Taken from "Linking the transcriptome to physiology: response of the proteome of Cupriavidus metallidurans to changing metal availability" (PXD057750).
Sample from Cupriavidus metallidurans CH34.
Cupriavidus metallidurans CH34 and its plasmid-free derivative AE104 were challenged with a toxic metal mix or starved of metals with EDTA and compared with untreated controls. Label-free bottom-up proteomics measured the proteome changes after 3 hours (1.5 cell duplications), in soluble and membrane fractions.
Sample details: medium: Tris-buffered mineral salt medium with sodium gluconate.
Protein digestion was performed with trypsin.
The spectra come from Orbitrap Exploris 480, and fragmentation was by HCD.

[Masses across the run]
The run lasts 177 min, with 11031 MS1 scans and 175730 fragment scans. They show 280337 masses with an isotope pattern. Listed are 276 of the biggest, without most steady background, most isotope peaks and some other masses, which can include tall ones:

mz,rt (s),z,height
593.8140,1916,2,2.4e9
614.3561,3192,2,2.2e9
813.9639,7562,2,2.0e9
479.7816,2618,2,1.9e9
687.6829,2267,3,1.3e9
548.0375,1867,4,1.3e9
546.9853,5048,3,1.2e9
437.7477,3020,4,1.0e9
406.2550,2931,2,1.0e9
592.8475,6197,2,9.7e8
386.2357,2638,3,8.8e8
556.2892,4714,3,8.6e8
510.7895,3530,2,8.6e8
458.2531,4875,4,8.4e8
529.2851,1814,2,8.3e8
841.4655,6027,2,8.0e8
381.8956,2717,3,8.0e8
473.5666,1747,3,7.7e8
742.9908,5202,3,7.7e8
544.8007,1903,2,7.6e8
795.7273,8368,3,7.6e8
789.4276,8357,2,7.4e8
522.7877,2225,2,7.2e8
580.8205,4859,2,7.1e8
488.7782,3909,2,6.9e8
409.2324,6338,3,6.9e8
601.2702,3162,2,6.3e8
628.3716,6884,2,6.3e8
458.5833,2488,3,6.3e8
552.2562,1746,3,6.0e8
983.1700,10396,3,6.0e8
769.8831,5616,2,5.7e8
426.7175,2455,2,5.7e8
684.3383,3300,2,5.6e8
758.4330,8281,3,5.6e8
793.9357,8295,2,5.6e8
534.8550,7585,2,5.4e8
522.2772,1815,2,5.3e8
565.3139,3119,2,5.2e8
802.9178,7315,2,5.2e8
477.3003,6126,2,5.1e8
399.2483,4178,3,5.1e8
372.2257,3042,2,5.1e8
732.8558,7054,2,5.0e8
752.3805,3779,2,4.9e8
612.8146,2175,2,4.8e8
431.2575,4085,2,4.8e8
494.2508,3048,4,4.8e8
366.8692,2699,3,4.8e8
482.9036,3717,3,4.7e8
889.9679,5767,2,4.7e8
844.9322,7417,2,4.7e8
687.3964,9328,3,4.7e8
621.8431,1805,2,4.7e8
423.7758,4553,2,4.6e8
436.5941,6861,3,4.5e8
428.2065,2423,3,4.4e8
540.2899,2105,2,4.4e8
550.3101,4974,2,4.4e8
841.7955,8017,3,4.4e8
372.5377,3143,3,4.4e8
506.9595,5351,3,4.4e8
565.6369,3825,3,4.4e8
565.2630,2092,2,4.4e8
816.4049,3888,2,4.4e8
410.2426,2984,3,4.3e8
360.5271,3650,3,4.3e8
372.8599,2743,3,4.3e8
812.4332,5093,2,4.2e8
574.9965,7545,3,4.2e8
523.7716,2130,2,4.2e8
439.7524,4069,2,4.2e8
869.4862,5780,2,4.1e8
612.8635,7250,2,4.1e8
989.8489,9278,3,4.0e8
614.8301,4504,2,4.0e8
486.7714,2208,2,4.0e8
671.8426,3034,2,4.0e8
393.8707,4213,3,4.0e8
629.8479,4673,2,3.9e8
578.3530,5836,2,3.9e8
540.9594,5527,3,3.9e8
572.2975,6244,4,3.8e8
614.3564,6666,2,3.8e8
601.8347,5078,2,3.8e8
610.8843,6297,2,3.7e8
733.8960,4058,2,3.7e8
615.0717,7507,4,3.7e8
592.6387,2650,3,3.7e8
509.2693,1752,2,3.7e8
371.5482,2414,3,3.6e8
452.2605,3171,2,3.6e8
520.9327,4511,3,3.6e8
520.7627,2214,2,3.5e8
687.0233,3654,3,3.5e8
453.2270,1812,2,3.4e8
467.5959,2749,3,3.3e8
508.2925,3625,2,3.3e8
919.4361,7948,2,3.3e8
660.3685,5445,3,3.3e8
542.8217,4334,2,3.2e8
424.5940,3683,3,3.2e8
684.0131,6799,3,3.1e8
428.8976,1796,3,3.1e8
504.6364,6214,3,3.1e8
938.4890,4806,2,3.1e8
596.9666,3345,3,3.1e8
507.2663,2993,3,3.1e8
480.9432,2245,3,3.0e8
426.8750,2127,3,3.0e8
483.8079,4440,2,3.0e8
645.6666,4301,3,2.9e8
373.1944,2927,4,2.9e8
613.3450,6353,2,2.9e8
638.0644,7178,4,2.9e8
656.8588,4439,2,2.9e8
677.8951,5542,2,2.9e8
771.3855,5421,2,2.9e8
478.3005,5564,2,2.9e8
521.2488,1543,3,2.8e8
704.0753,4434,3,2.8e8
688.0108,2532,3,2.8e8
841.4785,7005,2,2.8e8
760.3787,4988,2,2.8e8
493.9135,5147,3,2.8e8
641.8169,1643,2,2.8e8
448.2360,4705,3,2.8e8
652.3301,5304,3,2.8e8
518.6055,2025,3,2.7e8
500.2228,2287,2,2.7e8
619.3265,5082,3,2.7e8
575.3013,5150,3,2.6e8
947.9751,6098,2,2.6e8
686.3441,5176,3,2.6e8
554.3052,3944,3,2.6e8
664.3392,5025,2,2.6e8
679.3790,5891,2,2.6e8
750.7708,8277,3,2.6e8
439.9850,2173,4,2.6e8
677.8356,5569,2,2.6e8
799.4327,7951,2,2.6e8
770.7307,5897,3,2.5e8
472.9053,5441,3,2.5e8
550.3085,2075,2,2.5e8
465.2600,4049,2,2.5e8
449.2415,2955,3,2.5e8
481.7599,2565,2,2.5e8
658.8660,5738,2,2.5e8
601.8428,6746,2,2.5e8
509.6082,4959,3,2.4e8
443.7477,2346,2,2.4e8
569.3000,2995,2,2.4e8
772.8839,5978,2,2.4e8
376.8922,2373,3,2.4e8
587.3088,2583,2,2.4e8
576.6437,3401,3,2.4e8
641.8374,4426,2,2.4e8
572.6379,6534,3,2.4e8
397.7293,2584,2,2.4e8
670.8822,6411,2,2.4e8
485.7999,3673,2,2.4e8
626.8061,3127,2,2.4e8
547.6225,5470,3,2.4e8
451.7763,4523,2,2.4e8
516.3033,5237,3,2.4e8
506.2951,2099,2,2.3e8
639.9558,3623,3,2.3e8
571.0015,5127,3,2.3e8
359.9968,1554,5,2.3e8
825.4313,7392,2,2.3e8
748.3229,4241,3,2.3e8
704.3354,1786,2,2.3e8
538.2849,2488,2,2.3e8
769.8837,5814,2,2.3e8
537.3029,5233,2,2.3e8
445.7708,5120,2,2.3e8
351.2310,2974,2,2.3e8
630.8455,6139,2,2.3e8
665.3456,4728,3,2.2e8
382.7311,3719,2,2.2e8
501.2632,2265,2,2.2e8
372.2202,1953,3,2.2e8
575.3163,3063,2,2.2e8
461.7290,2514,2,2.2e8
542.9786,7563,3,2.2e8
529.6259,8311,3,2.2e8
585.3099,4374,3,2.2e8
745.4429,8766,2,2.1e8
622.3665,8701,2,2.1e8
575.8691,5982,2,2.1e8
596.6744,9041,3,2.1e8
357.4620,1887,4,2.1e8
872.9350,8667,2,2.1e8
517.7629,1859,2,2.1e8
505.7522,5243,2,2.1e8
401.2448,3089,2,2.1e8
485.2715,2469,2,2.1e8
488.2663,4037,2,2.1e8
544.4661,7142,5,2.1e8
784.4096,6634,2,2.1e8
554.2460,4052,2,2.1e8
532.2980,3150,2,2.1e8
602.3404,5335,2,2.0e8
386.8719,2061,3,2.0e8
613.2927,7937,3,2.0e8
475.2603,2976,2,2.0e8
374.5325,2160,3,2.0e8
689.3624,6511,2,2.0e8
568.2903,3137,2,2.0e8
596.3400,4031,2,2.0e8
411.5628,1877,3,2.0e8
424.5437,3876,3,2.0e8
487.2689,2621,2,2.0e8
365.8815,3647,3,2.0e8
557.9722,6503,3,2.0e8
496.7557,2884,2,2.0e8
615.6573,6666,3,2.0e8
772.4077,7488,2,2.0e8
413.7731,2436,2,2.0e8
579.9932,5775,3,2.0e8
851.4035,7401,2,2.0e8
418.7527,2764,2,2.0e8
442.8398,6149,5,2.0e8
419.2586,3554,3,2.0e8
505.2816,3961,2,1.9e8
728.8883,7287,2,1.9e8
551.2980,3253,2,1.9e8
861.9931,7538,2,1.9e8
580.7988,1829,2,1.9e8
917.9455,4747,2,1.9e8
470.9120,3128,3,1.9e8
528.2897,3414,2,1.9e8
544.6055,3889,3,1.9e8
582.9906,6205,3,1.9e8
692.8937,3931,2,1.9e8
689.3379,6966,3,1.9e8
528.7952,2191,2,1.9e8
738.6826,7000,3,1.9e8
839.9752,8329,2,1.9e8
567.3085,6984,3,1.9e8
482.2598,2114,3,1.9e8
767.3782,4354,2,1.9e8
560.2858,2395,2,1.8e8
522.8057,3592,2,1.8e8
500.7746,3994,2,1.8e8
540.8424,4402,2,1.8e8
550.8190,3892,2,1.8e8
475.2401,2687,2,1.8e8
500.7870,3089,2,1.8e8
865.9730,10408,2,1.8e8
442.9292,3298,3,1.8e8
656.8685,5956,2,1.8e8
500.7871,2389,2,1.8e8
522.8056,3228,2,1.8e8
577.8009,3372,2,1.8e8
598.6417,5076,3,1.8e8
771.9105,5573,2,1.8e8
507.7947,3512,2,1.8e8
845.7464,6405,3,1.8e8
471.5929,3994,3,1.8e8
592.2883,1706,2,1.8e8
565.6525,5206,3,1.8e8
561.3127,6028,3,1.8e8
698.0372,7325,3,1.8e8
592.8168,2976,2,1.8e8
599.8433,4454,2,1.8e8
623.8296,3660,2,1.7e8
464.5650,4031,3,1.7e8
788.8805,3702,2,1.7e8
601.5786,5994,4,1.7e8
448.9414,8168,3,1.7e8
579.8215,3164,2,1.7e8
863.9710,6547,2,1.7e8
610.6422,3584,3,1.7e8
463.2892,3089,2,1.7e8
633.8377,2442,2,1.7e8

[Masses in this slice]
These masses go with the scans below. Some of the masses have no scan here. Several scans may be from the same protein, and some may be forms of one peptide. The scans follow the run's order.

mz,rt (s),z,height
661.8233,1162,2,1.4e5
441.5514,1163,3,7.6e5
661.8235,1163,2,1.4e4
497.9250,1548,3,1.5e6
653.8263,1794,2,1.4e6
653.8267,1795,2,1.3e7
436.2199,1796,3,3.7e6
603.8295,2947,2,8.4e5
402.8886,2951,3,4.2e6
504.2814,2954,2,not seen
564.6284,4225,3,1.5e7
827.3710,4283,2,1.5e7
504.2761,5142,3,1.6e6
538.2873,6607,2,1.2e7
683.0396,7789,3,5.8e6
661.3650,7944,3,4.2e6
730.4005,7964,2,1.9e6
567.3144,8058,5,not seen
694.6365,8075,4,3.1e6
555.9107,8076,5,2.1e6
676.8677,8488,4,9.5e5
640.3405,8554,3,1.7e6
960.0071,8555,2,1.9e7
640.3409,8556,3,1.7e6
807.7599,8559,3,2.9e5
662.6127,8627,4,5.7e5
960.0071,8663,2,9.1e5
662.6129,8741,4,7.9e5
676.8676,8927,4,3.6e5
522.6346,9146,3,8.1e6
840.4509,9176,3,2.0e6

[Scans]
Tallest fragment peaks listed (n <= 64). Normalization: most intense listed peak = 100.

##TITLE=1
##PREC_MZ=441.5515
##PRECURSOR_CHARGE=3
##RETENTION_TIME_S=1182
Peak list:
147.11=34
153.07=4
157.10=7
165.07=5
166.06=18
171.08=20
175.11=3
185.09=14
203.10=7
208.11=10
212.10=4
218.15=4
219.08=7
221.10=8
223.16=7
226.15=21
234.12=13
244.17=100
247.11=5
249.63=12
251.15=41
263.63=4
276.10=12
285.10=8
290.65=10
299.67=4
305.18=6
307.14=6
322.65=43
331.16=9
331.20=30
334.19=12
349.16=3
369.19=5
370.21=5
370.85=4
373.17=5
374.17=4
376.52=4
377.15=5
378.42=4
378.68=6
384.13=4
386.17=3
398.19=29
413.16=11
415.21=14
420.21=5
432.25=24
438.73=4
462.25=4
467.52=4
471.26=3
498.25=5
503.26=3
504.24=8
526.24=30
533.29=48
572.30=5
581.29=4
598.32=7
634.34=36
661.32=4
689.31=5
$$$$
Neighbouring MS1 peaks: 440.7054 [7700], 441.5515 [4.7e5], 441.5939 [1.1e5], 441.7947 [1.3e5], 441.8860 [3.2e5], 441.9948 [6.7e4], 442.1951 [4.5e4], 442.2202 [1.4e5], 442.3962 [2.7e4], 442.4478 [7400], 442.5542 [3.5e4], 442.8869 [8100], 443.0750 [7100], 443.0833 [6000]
Likeliest peptide: IHM[Oxidation]QYTTTSPK - firm, 99%
Protein: Ferredoxin--NADP reductase 2 (Rmet_2452, Q1LKJ7)
Identified fragments: {"y1": 147.11, "y2": 244.17, "y3": 331.20, "y4": 432.25, "y5": 533.29, "y6": 634.34, "b2": 251.15, "b3": 398.19, "b4": 526.24, "b4²⁺": 263.63, "b5": 689.31, "y2-H2O": 226.15, "y3-H2O²⁺": 157.10, "b3-CH4SO": 334.19, "b4-CH4SO": 462.25, "a2": 223.16, "a4": 498.25, "a5": 661.32, "internal TT-CO": 175.11, "internal SP": 185.09, "internal TT": 203.10, "internal M[Oxidation]Q": 276.10, "internal HM[Oxidation]": 285.10, "internal HM[Oxidation]Q": 413.16}

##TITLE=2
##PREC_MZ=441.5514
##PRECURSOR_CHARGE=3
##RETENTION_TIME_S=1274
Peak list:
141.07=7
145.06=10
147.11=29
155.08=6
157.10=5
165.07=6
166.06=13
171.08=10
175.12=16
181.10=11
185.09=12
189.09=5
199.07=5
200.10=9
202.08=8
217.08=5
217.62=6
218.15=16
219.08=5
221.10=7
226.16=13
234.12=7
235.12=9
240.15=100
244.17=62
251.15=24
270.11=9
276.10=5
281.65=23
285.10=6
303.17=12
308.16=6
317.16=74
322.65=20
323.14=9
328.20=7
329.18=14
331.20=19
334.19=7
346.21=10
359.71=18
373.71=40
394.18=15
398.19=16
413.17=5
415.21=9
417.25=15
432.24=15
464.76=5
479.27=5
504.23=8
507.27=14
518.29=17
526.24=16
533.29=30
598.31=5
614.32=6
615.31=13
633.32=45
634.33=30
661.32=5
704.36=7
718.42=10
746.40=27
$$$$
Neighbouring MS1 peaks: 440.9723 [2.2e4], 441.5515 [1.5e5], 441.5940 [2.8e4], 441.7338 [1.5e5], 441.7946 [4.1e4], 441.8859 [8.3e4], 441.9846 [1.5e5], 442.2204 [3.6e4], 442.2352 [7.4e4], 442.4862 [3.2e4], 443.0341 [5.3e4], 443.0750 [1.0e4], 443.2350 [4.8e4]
The same precursor as scan 1, but 2 min later. The peaks in common include that scan's b3, b4, y1, y2, y3, y4, y5 and y6.
Likeliest peptide: IHM[Oxidation]QYTTTSPK - firm, 99%
Protein: Ferredoxin--NADP reductase 2 (Rmet_2452, Q1LKJ7)
Identified fragments: {"y1": 147.11, "y2": 244.17, "y3": 331.20, "y4": 432.24, "y5": 533.29, "y6": 634.33, "b2": 251.15, "b3": 398.19, "b4": 526.24, "y2-H2O": 226.16, "y3-H2O²⁺": 157.10, "y4-NH3": 415.21, "b3-CH4SO": 334.19}

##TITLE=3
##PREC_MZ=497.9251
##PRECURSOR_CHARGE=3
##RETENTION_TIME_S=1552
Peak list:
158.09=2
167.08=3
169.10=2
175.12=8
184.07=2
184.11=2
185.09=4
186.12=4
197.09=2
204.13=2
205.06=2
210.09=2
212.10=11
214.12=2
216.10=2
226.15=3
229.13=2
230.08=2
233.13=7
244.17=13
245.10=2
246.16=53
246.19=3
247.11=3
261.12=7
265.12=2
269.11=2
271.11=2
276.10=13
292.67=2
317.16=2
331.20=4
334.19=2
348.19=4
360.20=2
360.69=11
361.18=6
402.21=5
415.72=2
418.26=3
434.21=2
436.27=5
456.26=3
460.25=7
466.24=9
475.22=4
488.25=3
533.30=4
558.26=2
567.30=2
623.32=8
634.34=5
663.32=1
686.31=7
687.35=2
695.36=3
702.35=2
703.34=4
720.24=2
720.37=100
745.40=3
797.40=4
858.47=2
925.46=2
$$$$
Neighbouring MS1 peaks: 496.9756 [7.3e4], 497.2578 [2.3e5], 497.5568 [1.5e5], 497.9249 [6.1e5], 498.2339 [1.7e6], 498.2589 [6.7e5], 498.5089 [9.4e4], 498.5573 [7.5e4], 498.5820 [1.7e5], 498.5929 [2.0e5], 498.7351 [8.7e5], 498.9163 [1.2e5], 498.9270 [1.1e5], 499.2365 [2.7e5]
Likeliest peptide: K[Carbamidomethyl]IHMQYTTTSPK - speculative, 35%; else none of these - fair, 65%
Protein: Ferredoxin--NADP reductase 2 (Rmet_2452, Q1LKJ7), if the peptide is right
Identified fragments: {"y2": 244.17, "y3": 331.20, "y5": 533.30, "y6": 634.34, "y7": 797.40, "y8": 925.46, "b3": 436.27, "b4": 567.30, "b5": 695.36, "b5²⁺": 348.19, "y2-H2O": 226.15, "b3-H2O": 418.26}

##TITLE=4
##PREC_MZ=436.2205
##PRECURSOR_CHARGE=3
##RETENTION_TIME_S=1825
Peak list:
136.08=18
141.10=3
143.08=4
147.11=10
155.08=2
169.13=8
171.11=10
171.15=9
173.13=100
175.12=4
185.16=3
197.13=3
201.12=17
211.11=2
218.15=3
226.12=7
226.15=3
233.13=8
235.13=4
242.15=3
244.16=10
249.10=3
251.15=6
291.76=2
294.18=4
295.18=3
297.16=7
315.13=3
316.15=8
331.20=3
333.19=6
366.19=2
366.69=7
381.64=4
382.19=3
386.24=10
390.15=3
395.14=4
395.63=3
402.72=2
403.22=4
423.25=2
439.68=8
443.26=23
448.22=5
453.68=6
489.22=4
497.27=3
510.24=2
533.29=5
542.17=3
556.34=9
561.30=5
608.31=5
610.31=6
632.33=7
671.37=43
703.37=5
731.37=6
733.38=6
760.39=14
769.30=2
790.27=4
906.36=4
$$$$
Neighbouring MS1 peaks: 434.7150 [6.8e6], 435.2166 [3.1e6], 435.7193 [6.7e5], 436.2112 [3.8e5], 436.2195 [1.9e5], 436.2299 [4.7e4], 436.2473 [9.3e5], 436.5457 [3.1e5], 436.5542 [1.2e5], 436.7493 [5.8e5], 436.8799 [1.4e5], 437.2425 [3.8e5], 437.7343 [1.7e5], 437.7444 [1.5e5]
Compared with scan 2, this peptide measures about 15.99 Da lighter. Shared peaks include that scan's b2, y1, y2, y3 and y5. Shifted by that mass: scan 2's b3 to 382.19, b4 to 510.24.
Likeliest peptide: IHMQYTTTSPK - good, 90%
Protein: Ferredoxin--NADP reductase 2 (Rmet_2452, Q1LKJ7)
Identified fragments: {"y1": 147.11, "y2": 244.16, "y3": 331.20, "y5": 533.29, "b2": 251.15, "b3": 382.19, "b4": 510.24, "y2-H2O": 226.15, "imm(Y)": 136.08}
Probably mixed in: TVDIGPAAK [z=2] - b2 201.12, y2 218.15, b3 316.15, y4 386.24, y5 443.26, y6 556.34, y7 671.37

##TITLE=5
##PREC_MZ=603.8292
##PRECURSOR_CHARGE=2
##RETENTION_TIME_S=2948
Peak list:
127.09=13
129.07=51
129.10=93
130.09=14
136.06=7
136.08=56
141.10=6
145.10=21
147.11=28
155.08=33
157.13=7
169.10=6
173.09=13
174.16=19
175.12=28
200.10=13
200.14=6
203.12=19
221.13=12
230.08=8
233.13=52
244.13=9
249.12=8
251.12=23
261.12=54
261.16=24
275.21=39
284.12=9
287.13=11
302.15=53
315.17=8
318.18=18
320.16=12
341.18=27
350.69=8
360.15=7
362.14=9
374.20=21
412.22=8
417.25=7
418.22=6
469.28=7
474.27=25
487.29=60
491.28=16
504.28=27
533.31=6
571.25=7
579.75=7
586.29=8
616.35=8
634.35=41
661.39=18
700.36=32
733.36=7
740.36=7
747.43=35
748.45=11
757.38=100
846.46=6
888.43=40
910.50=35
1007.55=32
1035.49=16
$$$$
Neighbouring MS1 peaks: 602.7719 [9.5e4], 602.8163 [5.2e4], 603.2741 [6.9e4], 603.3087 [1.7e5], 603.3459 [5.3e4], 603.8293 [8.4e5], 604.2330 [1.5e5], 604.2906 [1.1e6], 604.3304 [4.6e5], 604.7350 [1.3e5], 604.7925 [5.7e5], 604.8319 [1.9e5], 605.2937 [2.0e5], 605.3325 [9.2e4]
Likeliest peptide: GAAPYIFPDKK - firm, 99%
Protein: Ferredoxin--NADP reductase 2 (Rmet_2452, Q1LKJ7)
Identified fragments: {"y1": 147.11, "y2": 275.21, "y4": 487.29, "y5": 634.35, "y6": 747.43, "y7": 910.50, "y8": 1007.55, "y8²⁺": 504.28, "b2": 129.07, "b3": 200.10, "y1-H2O": 129.10, "y1-NH3": 130.09, "y4-H2O": 469.28, "y5-H2O": 616.35, "internal PDK": 341.18, "internal FPD": 360.15, "internal PYIFPD": 733.36, "imm(Y)": 136.08}

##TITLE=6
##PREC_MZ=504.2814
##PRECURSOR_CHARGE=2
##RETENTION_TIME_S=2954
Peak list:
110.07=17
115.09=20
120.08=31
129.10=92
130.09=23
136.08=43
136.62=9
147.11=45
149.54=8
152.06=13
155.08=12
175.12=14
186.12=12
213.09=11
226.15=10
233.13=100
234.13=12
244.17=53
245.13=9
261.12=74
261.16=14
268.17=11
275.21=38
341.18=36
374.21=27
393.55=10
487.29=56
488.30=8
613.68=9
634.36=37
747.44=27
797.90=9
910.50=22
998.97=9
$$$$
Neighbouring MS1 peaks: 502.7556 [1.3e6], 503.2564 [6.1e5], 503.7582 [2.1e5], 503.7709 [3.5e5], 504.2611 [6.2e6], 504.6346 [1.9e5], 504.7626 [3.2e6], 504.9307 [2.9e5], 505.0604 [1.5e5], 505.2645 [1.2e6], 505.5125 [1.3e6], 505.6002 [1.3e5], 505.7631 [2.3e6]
Compared with scan 5, the neutral mass is about 199.10 Da lighter. The peaks in common include scan 5's y1, y2, y4, y5, y6 and y7.
Likeliest peptide: PYIFPDKK - firm, 99%
Protein: Ferredoxin--NADP reductase 2 (Rmet_2452, Q1LKJ7)
Identified fragments: {"y1": 147.11, "y2": 275.21, "y4": 487.29, "y5": 634.36, "y6": 747.44, "y7": 910.50, "b2": 261.12, "b3": 374.21, "y1-H2O": 129.10, "y1-NH3": 130.09, "a2": 233.13, "internal PD": 213.09, "internal FP": 245.13, "internal PDK": 341.18, "imm(F)": 120.08, "imm(Y)": 136.08}

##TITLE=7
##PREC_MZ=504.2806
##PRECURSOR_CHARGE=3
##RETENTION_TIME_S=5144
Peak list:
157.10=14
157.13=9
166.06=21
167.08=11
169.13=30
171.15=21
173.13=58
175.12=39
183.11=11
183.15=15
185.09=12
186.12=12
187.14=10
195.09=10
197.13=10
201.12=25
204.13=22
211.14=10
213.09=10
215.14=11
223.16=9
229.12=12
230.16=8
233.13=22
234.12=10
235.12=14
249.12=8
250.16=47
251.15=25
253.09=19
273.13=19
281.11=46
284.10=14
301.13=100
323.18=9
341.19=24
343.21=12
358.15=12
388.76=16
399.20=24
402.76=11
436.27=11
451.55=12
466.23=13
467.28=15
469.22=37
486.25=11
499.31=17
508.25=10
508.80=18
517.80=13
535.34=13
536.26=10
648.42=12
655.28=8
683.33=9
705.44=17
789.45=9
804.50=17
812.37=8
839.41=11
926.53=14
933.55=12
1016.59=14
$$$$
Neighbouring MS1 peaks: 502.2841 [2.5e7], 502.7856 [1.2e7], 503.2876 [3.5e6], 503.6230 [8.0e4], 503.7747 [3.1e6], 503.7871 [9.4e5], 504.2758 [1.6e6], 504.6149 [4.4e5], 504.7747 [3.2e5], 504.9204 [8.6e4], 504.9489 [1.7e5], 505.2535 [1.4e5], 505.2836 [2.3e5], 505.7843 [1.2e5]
Likeliest peptide: LHK[Carbamidomethyl]VLGVETPVFD - fair, 75%; else none of these - speculative, 25%
Protein: Ferredoxin--NADP reductase 2 (Rmet_2452, Q1LKJ7), if the peptide is right
Identified fragments: {"y2": 281.11, "b2": 251.15, "b3": 436.27, "b4": 535.34, "b5": 648.42, "b6": 705.44, "b7": 804.50, "b7²⁺": 402.76, "b8": 933.55, "b8²⁺": 467.28, "b9²⁺": 517.80, "b9-H2O": 1016.59, "b9-H2O²⁺": 508.80, "a2": 223.16}

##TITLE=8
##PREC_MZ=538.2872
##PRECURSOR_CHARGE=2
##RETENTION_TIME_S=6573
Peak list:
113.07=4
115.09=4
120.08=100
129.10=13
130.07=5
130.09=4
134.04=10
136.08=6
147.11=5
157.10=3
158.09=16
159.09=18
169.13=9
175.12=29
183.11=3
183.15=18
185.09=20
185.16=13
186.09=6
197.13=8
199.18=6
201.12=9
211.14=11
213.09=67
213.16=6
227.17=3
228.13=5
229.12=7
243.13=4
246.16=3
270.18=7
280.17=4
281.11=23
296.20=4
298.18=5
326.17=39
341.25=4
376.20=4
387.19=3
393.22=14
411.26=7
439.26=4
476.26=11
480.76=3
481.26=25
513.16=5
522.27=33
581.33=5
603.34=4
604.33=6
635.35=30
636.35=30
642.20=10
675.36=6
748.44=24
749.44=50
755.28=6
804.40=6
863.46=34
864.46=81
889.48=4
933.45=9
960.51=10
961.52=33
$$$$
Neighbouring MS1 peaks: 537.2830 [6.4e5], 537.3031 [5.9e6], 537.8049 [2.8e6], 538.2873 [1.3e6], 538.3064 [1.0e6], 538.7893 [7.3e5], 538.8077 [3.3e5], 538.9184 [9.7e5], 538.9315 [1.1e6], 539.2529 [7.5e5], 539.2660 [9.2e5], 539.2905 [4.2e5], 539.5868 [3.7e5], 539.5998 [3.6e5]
Likeliest peptide: VLGVETPVFD - good, 90%
Protein: Ferredoxin--NADP reductase 2 (Rmet_2452, Q1LKJ7)
Identified fragments: {"y1": 134.04, "y2": 281.11, "b2": 213.16, "b3": 270.18, "b6-H2O": 581.33, "a2": 185.16, "imm(F)": 120.08}
Probably mixed in: LPDLIEFAR [z=2] - y1 175.12, b2 211.14, y2 246.16, b3 326.17, y3 393.22, b4 439.26, y4 522.27, y5 635.35, y6 748.44, y7 863.46, y8 960.51

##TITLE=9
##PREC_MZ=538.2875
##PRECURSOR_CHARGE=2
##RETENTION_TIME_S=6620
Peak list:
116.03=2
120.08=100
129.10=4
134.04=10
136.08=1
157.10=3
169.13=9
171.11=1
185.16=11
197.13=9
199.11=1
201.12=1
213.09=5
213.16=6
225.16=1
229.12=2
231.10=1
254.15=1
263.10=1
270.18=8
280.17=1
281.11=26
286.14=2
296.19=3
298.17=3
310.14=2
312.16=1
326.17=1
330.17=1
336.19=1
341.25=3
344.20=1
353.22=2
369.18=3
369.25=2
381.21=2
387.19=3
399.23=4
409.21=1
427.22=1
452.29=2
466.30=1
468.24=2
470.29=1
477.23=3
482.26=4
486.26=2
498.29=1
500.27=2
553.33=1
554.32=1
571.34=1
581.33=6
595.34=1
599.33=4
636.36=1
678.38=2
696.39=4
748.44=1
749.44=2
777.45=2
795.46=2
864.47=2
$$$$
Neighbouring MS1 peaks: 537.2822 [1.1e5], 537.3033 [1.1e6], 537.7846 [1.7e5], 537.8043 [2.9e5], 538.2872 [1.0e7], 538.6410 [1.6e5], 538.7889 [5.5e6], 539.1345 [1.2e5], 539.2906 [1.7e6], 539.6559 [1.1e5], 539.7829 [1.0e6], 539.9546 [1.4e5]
The same precursor as scan 8. The peaks in common include that scan's b2, b3, y1 and y2.
Likeliest peptide: VLGVETPVFD - firm, 99%
Protein: Ferredoxin--NADP reductase 2 (Rmet_2452, Q1LKJ7)
Identified fragments: {"y1": 134.04, "y2": 281.11, "y4": 477.23, "b2": 213.16, "b3": 270.18, "b4": 369.25, "b5": 498.29, "b6": 599.33, "b7": 696.39, "b8": 795.46, "y1-H2O": 116.03, "y2-H2O": 263.10, "b6-H2O": 581.33, "b7-H2O": 678.38, "b8-H2O": 777.45, "a2": 185.16, "a4": 341.25, "a5": 470.29, "a6": 571.34, "internal GV-CO": 129.10, "internal GV": 157.10, "internal PV-CO": 169.13, "internal LG": 171.11, "internal PV": 197.13, "internal TP": 199.11, "internal VE-CO": 201.12, "internal ET-H2O": 213.09, "internal VE": 229.12, "internal ET": 231.10, "internal TPV-H2O": 280.17, "internal GVE": 286.14, "internal TPV": 298.17, "internal VET-H2O": 312.16, "internal VET": 330.17, "internal PVF": 344.20, "internal GVET": 387.19, "internal LGVE": 399.23, "internal VETP": 427.22, "imm(F)": 120.08}

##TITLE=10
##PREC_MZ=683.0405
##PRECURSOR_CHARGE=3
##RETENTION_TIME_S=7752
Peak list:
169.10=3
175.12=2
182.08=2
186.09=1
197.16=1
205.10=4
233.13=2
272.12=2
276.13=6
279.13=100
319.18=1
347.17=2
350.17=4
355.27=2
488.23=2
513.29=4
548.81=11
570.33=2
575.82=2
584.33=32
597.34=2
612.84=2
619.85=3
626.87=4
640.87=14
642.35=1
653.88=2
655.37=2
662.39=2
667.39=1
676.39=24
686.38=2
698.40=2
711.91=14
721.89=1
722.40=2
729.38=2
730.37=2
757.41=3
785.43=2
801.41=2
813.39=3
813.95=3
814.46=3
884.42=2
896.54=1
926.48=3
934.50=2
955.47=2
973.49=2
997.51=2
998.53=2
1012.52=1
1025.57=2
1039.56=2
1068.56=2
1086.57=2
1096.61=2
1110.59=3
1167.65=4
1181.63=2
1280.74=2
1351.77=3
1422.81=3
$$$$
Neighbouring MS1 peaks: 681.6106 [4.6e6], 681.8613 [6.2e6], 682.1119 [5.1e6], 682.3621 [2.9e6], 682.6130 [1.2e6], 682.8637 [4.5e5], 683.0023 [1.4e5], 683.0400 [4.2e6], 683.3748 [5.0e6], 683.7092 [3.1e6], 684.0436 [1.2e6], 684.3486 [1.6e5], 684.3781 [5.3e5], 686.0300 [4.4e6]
Likeliest peptide: KLILSGFHEAALAAFGAAPY - firm, 99%
Protein: Ferredoxin--NADP reductase 2 (Rmet_2452, Q1LKJ7)
Identified fragments: {"y1": 182.08, "y2": 279.13, "y3": 350.17, "b3": 355.27, "b8": 896.54, "b9": 1025.57, "b9²⁺": 513.29, "b10": 1096.61, "b10²⁺": 548.81, "b11": 1167.65, "b11²⁺": 584.33, "b12": 1280.74, "b12²⁺": 640.87, "b13": 1351.77, "b13²⁺": 676.39, "b14": 1422.81, "b14²⁺": 711.91, "b16²⁺": 813.95, "b11-NH3²⁺": 575.82, "b13-H2O²⁺": 667.39, "internal AP": 169.10, "internal GF": 205.10, "internal EAA": 272.12, "internal AFG": 276.13, "internal AAFG": 347.17, "b16²⁺ 13C": 814.46}

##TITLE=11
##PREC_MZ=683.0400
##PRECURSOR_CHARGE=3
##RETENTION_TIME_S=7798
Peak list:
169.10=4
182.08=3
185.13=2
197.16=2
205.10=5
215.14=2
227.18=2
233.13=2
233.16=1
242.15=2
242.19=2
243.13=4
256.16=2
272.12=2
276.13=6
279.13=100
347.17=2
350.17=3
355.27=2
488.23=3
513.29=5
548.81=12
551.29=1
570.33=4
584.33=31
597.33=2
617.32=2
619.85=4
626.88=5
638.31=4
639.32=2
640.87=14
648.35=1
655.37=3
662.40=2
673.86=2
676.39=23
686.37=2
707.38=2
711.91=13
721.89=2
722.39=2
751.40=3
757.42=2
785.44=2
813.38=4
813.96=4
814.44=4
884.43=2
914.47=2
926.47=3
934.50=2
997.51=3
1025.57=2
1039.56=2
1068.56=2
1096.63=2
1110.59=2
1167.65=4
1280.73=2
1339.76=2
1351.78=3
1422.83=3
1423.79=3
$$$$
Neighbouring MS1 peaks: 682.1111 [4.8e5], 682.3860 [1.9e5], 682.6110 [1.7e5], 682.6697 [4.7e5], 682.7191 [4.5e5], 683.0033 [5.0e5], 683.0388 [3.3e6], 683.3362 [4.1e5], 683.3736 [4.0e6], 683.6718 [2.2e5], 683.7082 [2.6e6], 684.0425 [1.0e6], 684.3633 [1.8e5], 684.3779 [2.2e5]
The same precursor as scan 10. Recurring here: scan 10's b12²⁺, b13, b13²⁺, b14²⁺, b16²⁺, y1, y2 and y3.
Likeliest peptide: KLILSGFHEAALAAFGAAPY - firm, 99%
Protein: Ferredoxin--NADP reductase 2 (Rmet_2452, Q1LKJ7)
Identified fragments: {"y1": 182.08, "y2": 279.13, "y3": 350.17, "b2": 242.19, "b3": 355.27, "b9": 1025.57, "b9²⁺": 513.29, "b10": 1096.63, "b10²⁺": 548.81, "b11": 1167.65, "b11²⁺": 584.33, "b12": 1280.73, "b12²⁺": 640.87, "b13": 1351.78, "b13²⁺": 676.39, "b14²⁺": 711.91, "b15²⁺": 785.44, "b16²⁺": 813.96, "internal AP": 169.10, "internal AL": 185.13, "internal GF": 205.10, "internal LI": 227.18, "internal AAL": 256.16, "internal EAA": 272.12, "internal AFG": 276.13, "internal AAFG": 347.17}

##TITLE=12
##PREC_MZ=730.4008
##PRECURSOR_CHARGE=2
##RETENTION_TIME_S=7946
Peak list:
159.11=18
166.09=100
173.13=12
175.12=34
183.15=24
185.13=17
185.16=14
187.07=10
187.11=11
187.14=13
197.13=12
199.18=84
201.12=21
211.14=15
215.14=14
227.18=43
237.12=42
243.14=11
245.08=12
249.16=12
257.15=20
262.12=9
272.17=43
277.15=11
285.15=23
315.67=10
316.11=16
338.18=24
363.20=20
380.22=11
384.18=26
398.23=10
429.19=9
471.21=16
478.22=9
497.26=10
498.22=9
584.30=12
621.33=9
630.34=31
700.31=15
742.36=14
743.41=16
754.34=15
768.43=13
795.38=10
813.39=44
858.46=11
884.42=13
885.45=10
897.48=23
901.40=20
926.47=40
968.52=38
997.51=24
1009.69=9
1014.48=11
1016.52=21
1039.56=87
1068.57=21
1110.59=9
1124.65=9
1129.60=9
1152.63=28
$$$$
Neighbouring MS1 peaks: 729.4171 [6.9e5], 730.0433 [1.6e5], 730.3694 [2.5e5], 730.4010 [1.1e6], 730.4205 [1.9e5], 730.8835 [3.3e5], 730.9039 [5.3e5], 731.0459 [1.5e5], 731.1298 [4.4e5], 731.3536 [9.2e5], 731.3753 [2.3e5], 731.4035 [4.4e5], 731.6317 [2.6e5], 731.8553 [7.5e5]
Likeliest peptide: LILSGFHEAALAAF - firm, 99%
Protein: Ferredoxin--NADP reductase 2 (Rmet_2452, Q1LKJ7)
Identified fragments: {"y1": 166.09, "y2": 237.12, "b2": 227.18, "b7": 768.43, "b8": 897.48, "b9": 968.52, "b10": 1039.56, "b11": 1152.63, "a2": 199.18, "a11": 1124.65}

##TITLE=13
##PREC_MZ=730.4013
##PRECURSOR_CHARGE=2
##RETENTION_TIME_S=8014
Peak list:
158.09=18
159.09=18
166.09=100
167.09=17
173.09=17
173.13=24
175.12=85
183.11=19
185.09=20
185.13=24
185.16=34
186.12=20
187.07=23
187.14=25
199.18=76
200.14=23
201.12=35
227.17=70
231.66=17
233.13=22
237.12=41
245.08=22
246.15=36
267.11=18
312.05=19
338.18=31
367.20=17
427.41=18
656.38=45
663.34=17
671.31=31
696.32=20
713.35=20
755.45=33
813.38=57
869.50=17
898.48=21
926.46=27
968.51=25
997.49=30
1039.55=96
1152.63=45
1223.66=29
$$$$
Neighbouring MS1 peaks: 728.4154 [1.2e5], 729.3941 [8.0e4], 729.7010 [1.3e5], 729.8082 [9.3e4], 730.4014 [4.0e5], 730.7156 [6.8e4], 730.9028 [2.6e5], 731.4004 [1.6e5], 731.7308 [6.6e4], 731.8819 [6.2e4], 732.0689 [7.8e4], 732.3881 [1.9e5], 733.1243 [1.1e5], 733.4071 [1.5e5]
The same precursor as scan 12. Recurring here: scan 12's b2, b9, b10, b11, y1 and y2.
Likeliest peptide: LILSGFHEAALAAF - good, 85%; else none of these - speculative, 15%
Protein: Ferredoxin--NADP reductase 2 (Rmet_2452, Q1LKJ7)
Identified fragments: {"y1": 166.09, "y2": 237.12, "b2": 227.17, "b9": 968.51, "b10": 1039.55, "b11": 1152.63, "b12": 1223.66, "a2": 199.18}

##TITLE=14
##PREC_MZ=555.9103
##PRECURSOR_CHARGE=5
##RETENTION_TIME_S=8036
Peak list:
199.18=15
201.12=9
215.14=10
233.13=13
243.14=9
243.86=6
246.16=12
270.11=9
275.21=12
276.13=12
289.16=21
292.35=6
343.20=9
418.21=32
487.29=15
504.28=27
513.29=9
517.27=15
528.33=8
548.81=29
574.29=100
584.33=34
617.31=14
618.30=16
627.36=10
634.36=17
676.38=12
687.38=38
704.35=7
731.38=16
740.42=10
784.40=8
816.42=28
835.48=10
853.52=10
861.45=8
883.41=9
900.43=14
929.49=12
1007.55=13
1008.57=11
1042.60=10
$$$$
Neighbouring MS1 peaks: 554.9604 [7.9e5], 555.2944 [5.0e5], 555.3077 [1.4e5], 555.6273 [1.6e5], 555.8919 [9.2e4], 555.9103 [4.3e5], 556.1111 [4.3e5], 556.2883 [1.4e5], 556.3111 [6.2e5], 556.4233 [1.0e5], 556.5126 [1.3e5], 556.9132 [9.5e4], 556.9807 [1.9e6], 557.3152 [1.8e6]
Relative to scan 10, the neutral mass is about 728.42 Da heavier. The peaks in common include that scan's b9²⁺, b10²⁺, b11²⁺ and b13²⁺. Moved by the same mass: that scan's y2 to 1007.55 (y8 here).
Likeliest peptide: KLILSGFHEAALAAFGAAPYIFPDKK - good, 90%
Protein: Ferredoxin--NADP reductase 2 (Rmet_2452, Q1LKJ7)
Identified fragments: {"y2": 275.21, "y4": 487.29, "y5": 634.36, "y8": 1007.55, "y8²⁺": 504.28, "b9²⁺": 513.29, "b10²⁺": 548.81, "b11²⁺": 584.33, "b13²⁺": 676.38, "b9-NH3": 1008.57, "internal AFG": 276.13}

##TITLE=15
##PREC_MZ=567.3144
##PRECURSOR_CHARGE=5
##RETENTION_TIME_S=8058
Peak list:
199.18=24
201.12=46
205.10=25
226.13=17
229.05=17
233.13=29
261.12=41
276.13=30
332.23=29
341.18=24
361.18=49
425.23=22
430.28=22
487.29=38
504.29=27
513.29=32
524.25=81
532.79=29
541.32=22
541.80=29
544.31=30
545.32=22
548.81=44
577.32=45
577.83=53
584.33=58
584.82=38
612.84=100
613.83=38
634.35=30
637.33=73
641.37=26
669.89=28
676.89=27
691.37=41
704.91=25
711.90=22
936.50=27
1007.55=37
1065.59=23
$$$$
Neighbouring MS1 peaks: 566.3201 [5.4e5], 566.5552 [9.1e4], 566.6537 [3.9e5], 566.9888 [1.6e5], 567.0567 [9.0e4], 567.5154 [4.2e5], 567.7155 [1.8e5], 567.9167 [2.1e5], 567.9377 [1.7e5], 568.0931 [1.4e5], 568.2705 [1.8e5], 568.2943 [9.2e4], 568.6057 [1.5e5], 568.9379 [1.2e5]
Likeliest peptide: K[Carbamidomethyl]LILSGFHEAALAAFGAAPYIFPDKK - speculative, 20%; else KLILSGFH[Carbamidomethyl]EAALAAFGAAPYIFPDKK - speculative, 5%; else none of these - fair, 75%
Protein: Ferredoxin--NADP reductase 2 (Rmet_2452, Q1LKJ7), if the peptide is right
Identified fragments, taking the likeliest candidate: {"y4": 487.29, "y5": 634.35, "y8": 1007.55, "y8²⁺": 504.29, "y17³⁺": 584.33, "b9²⁺": 541.80, "b10²⁺": 577.32, "b11²⁺": 612.84, "b13²⁺": 704.91, "b9-NH3": 1065.59, "b9-H2O²⁺": 532.79, "internal AFG": 276.13, "b10²⁺ 13C": 577.83}

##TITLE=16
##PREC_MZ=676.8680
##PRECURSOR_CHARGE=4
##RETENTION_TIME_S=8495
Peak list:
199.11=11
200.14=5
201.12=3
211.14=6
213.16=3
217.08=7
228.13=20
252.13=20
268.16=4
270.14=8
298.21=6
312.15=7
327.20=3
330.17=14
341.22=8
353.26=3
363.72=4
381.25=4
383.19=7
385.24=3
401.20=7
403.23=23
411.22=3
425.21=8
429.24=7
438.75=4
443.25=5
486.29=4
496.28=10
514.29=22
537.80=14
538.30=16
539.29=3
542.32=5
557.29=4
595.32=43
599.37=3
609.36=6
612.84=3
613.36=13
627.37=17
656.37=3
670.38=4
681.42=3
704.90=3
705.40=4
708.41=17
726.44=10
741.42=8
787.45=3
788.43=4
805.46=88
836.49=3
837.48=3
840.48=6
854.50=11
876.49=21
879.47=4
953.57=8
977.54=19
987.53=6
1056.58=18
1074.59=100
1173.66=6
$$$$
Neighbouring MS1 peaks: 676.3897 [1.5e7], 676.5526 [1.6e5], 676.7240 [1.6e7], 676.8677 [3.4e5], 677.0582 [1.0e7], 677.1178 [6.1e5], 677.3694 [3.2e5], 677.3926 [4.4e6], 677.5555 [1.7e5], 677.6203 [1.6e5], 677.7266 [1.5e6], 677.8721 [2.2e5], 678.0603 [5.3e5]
Likeliest peptide: unassigned

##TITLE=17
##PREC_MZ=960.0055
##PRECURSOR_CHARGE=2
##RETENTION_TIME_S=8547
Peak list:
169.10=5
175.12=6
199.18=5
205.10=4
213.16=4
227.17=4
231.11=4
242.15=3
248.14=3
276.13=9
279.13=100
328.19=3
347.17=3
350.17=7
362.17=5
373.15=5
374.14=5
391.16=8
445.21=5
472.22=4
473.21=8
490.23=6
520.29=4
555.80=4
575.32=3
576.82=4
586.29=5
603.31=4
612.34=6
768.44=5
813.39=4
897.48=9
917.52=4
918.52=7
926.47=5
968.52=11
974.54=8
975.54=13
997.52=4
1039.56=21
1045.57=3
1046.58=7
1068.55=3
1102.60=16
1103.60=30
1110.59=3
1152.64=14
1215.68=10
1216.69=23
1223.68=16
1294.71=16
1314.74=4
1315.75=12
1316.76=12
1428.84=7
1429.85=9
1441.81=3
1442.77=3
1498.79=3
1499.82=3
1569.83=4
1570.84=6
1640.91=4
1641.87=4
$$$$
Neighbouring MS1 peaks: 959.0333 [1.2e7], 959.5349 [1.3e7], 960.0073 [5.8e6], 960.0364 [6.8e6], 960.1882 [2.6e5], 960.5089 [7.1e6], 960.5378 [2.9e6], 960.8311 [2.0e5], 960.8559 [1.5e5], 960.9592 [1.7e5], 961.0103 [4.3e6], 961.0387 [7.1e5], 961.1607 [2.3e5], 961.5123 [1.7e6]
Compared with scan 11, the neutral mass is about 128.10 Da lighter. Recurring here: scan 11's y2 and y3. Shifted by that mass, divided by the ion's charge: that scan's b3 to 227.17 (b2 here), b9 to 897.48 (b8 here), b10 to 968.52 (b9 here), b11 to 1039.56 (b10 here), b11²⁺ to 520.29 (b10²⁺ here).
Likeliest peptide: LILSGFHEAALAAFGAAPY - firm, 99%
Protein: Ferredoxin--NADP reductase 2 (Rmet_2452, Q1LKJ7)
Identified fragments: {"y2": 279.13, "y3": 350.17, "b2": 227.17, "b7": 768.44, "b8": 897.48, "b9": 968.52, "b10": 1039.56, "b10²⁺": 520.29, "b11": 1152.64, "b11²⁺": 576.82, "b12": 1223.68, "b12²⁺": 612.34, "b13": 1294.71, "b16": 1569.83, "a2": 199.18, "internal AP": 169.10, "internal GF": 205.10, "internal AFG": 276.13, "internal AAFG": 347.17, "b16 13C": 1570.84}

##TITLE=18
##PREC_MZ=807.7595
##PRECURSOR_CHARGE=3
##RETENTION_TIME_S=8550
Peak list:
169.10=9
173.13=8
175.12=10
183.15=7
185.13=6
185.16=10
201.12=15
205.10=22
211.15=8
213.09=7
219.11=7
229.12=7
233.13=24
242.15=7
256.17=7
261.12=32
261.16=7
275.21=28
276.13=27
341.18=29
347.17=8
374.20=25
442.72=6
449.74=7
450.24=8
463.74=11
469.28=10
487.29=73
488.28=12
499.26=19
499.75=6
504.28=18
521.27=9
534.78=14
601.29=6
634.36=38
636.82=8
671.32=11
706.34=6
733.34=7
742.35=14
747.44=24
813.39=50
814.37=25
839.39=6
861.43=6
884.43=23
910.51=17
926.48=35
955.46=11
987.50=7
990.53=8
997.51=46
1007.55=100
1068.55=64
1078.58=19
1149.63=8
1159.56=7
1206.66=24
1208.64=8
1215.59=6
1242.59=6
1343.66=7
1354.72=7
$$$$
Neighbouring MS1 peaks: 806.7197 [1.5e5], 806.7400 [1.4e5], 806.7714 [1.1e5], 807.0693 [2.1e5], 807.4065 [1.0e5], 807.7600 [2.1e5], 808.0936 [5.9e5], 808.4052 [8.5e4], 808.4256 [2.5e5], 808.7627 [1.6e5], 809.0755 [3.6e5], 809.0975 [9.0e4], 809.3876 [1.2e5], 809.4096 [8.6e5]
Against scan 14, this peptide measures about 354.26 Da lighter. The peaks in common include scan 14's y2, y4, y5, y8 and y8²⁺. Moved by the same mass, divided by the ion's charge: that scan's b13²⁺ to 499.26 (b10²⁺ here).
Likeliest peptide: LSGFHEAALAAFGAAPYIFPDKK - firm, 99%
Protein: Ferredoxin--NADP reductase 2 (Rmet_2452, Q1LKJ7)
Identified fragments: {"y2": 275.21, "y4": 487.29, "y5": 634.36, "y6": 747.44, "y7": 910.51, "y8": 1007.55, "y8²⁺": 504.28, "y9": 1078.58, "y10": 1149.63, "y11": 1206.66, "b2": 201.12, "b6": 671.32, "b7": 742.35, "b8": 813.39, "b9": 926.48, "b9²⁺": 463.74, "b10": 997.51, "b10²⁺": 499.26, "b11": 1068.55, "b11²⁺": 534.78, "b13²⁺": 636.82, "b14": 1343.66, "y4-H2O": 469.28, "y8-NH3": 990.53, "a2": 173.13, "internal AP": 169.10, "internal AL": 185.13, "internal GF": 205.10, "internal PD": 213.09, "internal AF": 219.11, "internal PY-CO": 233.13, "internal AAL": 256.17, "internal PY": 261.12, "internal IF": 261.16, "internal AFG": 276.13, "internal PDK": 341.18, "internal AAFG": 347.17, "internal PYI": 374.20, "internal PYIF": 521.27}

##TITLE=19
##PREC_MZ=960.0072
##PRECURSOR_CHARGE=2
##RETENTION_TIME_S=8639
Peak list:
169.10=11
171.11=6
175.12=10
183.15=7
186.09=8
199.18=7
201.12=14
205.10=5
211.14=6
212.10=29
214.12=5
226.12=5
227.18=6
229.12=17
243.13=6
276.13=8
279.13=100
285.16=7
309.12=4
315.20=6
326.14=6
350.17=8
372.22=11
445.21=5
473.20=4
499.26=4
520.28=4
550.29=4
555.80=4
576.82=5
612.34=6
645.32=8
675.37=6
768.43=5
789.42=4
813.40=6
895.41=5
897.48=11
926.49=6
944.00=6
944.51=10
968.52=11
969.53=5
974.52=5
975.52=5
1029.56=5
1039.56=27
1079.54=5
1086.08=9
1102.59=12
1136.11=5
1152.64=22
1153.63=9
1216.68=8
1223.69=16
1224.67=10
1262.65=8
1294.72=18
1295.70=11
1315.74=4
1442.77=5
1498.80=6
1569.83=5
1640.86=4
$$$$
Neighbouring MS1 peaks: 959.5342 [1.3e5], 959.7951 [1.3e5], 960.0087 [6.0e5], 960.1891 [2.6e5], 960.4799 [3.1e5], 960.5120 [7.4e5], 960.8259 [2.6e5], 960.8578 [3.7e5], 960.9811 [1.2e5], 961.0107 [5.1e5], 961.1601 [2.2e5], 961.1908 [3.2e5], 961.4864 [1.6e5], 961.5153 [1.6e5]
Same precursor as scan 17, but 2 min later. Shared peaks include that scan's b11, b11²⁺, b12, b12²⁺, b13, b16, y2 and y3.
Likeliest peptide: LILSGFHEAALAAFGAAPY - firm, 99%
Protein: Ferredoxin--NADP reductase 2 (Rmet_2452, Q1LKJ7)
Identified fragments: {"y2": 279.13, "y3": 350.17, "b2": 227.18, "b7": 768.43, "b8": 897.48, "b9": 968.52, "b10": 1039.56, "b10²⁺": 520.28, "b11": 1152.64, "b11²⁺": 576.82, "b12": 1223.69, "b12²⁺": 612.34, "b13": 1294.72, "b15": 1498.80, "b16": 1569.83, "b17": 1640.86, "a2": 199.18, "internal AP": 169.10, "internal LS": 201.12, "internal GF": 205.10, "internal AFG": 276.13}

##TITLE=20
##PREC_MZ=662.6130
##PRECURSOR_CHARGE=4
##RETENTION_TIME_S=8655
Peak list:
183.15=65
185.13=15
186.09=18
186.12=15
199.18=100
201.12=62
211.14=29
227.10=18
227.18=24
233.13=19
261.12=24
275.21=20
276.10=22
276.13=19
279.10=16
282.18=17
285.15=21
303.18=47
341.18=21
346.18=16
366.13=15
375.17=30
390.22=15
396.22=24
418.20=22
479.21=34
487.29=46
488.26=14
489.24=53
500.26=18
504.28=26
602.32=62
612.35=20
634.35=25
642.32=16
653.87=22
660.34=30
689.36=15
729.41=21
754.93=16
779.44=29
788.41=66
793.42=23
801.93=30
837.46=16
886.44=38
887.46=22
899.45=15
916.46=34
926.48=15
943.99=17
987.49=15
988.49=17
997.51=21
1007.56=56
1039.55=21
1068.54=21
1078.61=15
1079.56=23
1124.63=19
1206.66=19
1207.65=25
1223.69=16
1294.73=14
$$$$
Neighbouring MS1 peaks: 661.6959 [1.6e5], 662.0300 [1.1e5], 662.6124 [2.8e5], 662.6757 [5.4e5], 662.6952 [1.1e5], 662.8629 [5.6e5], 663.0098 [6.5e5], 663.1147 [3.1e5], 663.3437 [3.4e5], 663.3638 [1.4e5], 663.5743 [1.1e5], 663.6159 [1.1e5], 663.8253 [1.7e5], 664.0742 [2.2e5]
Against scan 14, the neutral mass is about 128.09 Da lighter. Recurring here: that scan's y2, y4, y5, y8 and y8²⁺. Shifted by that mass, divided by the ion's charge: that scan's b13²⁺ to 612.35 (b12²⁺ here).
Likeliest peptide: LILSGFHEAALAAFGAAPYIFPDKK - good, 90%
Protein: Ferredoxin--NADP reductase 2 (Rmet_2452, Q1LKJ7)
Identified fragments: {"y2": 275.21, "y4": 487.29, "y5": 634.35, "y8": 1007.56, "y8²⁺": 504.28, "y9": 1078.61, "y11": 1206.66, "b2": 227.18, "b10": 1039.55, "b12": 1223.69, "b12²⁺": 612.35, "b13": 1294.73, "a2": 199.18, "internal AFG": 276.13, "internal PDK": 341.18}

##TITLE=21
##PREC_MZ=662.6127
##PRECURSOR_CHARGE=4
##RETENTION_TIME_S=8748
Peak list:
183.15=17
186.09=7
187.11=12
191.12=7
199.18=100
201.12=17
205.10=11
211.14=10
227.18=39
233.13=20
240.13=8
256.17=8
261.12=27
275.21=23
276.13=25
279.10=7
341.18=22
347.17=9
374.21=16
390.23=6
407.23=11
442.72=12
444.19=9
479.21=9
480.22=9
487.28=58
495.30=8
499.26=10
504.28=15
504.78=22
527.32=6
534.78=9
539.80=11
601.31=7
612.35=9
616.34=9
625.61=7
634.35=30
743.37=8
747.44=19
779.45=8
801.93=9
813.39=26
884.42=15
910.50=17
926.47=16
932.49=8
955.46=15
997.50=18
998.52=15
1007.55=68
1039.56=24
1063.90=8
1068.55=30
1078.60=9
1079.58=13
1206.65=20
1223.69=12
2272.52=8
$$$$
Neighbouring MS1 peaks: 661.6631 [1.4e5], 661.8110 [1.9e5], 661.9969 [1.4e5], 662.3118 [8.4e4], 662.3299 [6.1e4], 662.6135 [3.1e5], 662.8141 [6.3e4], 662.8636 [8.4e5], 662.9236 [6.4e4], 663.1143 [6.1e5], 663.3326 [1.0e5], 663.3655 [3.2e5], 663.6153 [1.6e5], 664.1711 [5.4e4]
Same precursor as scan 20, but 2 min later. Recurring here: that scan's b12²⁺, y2, y4, y5, y8, y8²⁺, y9 and y11.
Likeliest peptide: LILSGFHEAALAAFGAAPYIFPDKK - firm, 99%
Protein: Ferredoxin--NADP reductase 2 (Rmet_2452, Q1LKJ7)
Identified fragments: {"y2": 275.21, "y3": 390.23, "y4": 487.28, "y5": 634.35, "y6": 747.44, "y7": 910.50, "y8": 1007.55, "y8²⁺": 504.28, "y9": 1078.60, "y9²⁺": 539.80, "y11": 1206.65, "y14³⁺": 499.26, "b2": 227.18, "b10": 1039.56, "b12": 1223.69, "b12²⁺": 612.35, "y3-NH3²⁺": 187.11, "y5-H2O": 616.34, "a2": 199.18, "internal LS": 201.12, "internal GF": 205.10, "internal PY-CO": 233.13, "internal AAP": 240.13, "internal AAL": 256.17, "internal PY": 261.12, "internal AFG": 276.13, "internal PDK": 341.18, "internal PYI": 374.21}

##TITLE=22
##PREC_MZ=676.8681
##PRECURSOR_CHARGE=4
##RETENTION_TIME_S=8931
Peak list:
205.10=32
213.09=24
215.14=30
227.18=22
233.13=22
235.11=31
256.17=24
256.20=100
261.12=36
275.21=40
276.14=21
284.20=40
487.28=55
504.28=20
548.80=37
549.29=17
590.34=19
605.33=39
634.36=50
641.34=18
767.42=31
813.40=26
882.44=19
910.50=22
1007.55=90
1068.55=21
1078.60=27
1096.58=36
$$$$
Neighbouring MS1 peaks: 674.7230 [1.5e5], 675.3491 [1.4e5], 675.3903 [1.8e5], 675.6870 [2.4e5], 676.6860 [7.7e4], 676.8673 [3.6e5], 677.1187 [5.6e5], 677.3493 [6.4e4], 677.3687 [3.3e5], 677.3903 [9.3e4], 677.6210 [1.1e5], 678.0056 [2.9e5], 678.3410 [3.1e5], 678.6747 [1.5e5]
Likeliest peptide: [Carbamidomethyl]-LILSGFHEAALAAFGAAPYIFPDKK - speculative, 20%; else LILSGFH[Carbamidomethyl]EAALAAFGAAPYIFPDKK - speculative, 15%; else none of these - fair, 65%
Protein: Ferredoxin--NADP reductase 2 (Rmet_2452, Q1LKJ7), if the peptide is right
Identified fragments, taking the likeliest candidate: {"y2": 275.21, "y4": 487.28, "y5": 634.36, "y7": 910.50, "y8": 1007.55, "y8²⁺": 504.28, "y9": 1078.60, "b2": 284.20, "b10": 1096.58, "b10²⁺": 548.80, "b11²⁺": 605.33, "a2": 256.20, "internal GF": 205.10, "internal PD": 213.09, "internal IL": 227.18, "internal PY-CO": 233.13, "internal PY": 261.12, "internal AFG": 276.14}

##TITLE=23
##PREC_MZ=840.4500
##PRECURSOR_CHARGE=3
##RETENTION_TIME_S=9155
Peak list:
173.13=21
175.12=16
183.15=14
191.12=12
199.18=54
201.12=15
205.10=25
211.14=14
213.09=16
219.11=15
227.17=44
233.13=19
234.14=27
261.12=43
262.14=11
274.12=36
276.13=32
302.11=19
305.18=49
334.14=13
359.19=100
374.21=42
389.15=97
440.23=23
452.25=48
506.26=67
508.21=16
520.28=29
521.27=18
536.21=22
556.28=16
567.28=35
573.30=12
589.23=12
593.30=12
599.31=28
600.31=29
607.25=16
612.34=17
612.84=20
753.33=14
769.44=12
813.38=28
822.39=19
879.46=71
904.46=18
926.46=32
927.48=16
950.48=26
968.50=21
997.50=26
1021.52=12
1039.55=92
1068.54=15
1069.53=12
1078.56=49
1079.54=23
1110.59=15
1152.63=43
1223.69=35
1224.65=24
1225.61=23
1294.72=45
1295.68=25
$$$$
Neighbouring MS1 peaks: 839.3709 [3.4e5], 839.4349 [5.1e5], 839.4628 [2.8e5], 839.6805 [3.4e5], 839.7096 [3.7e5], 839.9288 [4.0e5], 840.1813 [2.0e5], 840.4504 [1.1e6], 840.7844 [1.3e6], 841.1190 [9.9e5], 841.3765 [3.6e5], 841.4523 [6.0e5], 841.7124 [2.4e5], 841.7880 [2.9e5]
Against scan 21, this peptide measures about 128.09 Da lighter. The peaks in common include scan 21's b2, b10, b12 and b12²⁺. Moved by the same mass, divided by the ion's charge: that scan's y3 to 262.14 (y2 here), y4 to 359.19 (y3 here), y5 to 506.26 (y4 here), y8 to 879.46 (y7 here), y8²⁺ to 440.23 (y7²⁺ here).
Likeliest peptide: LILSGFHEAALAAFGAAPYIFPDK - firm, 99%
Protein: Ferredoxin--NADP reductase 2 (Rmet_2452, Q1LKJ7)
Identified fragments: {"y2": 262.14, "y3": 359.19, "y4": 506.26, "y7": 879.46, "y7²⁺": 440.23, "y8": 950.48, "y9": 1021.52, "y10": 1078.56, "y11": 1225.61, "b2": 227.17, "b9": 968.50, "b10": 1039.55, "b10²⁺": 520.28, "b11": 1152.63, "b12": 1223.69, "b12²⁺": 612.34, "b13": 1294.72, "a2": 199.18, "internal AFG": 276.13, "internal PYI": 374.21, "internal PYIF": 521.27, "b12²⁺ 13C": 612.84}

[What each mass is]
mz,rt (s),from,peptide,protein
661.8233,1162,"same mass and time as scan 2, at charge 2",IHM[Oxidation]QYTTTSPK,Rmet_2452
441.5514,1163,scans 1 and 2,IHM[Oxidation]QYTTTSPK,Rmet_2452
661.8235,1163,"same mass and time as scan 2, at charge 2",IHM[Oxidation]QYTTTSPK,Rmet_2452
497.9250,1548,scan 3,K[Carbamidomethyl]IHMQYTTTSPK (only a guess),"Rmet_2452, if the peptide is right"
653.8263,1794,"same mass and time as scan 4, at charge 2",IHMQYTTTSPK,Rmet_2452
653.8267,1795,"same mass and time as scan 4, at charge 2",IHMQYTTTSPK,Rmet_2452
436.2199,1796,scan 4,IHMQYTTTSPK,Rmet_2452
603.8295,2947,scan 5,GAAPYIFPDKK,Rmet_2452
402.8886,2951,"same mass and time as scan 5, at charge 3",GAAPYIFPDKK,Rmet_2452
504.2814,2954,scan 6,PYIFPDKK,Rmet_2452
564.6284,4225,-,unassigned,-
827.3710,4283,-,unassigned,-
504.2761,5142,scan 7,LHK[Carbamidomethyl]VLGVETPVFD (uncertain),"Rmet_2452, if the peptide is right"
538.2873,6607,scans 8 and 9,VLGVETPVFD,Rmet_2452
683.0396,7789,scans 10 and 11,KLILSGFHEAALAAFGAAPY,Rmet_2452
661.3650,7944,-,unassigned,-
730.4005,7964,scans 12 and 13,LILSGFHEAALAAF,Rmet_2452
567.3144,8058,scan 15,K[Carbamidomethyl]LILSGFHEAALAAFGAAPYIFPDKK (only a guess),"Rmet_2452, if the peptide is right"
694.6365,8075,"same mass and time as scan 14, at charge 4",KLILSGFHEAALAAFGAAPYIFPDKK,Rmet_2452
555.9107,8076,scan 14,KLILSGFHEAALAAFGAAPYIFPDKK,Rmet_2452
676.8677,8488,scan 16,unassigned,-
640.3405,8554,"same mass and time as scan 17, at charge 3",LILSGFHEAALAAFGAAPY,Rmet_2452
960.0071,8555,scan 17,LILSGFHEAALAAFGAAPY,Rmet_2452
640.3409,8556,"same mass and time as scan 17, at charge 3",LILSGFHEAALAAFGAAPY,Rmet_2452
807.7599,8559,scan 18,LSGFHEAALAAFGAAPYIFPDKK,Rmet_2452
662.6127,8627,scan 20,LILSGFHEAALAAFGAAPYIFPDKK,Rmet_2452
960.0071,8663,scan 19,LILSGFHEAALAAFGAAPY,Rmet_2452
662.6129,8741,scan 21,LILSGFHEAALAAFGAAPYIFPDKK,Rmet_2452
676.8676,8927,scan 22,[Carbamidomethyl]-LILSGFHEAALAAFGAAPYIFPDKK (only a guess),"Rmet_2452, if the peptide is right"
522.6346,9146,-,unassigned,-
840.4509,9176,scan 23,LILSGFHEAALAAFGAAPYIFPDK,Rmet_2452

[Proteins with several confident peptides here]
- Scans 1, 2, 4, 5, 6, 8, 9, 10, 11, 12, 13, 14, 17, 18, 19, 20, 21 and 23: 11 peptides of Ferredoxin--NADP reductase 2 (Rmet_2452, Q1LKJ7). These scans cover residues 318-354 and 358-367 of its 367 residues. Scans 3, 7, 15 and 22 may belong here too.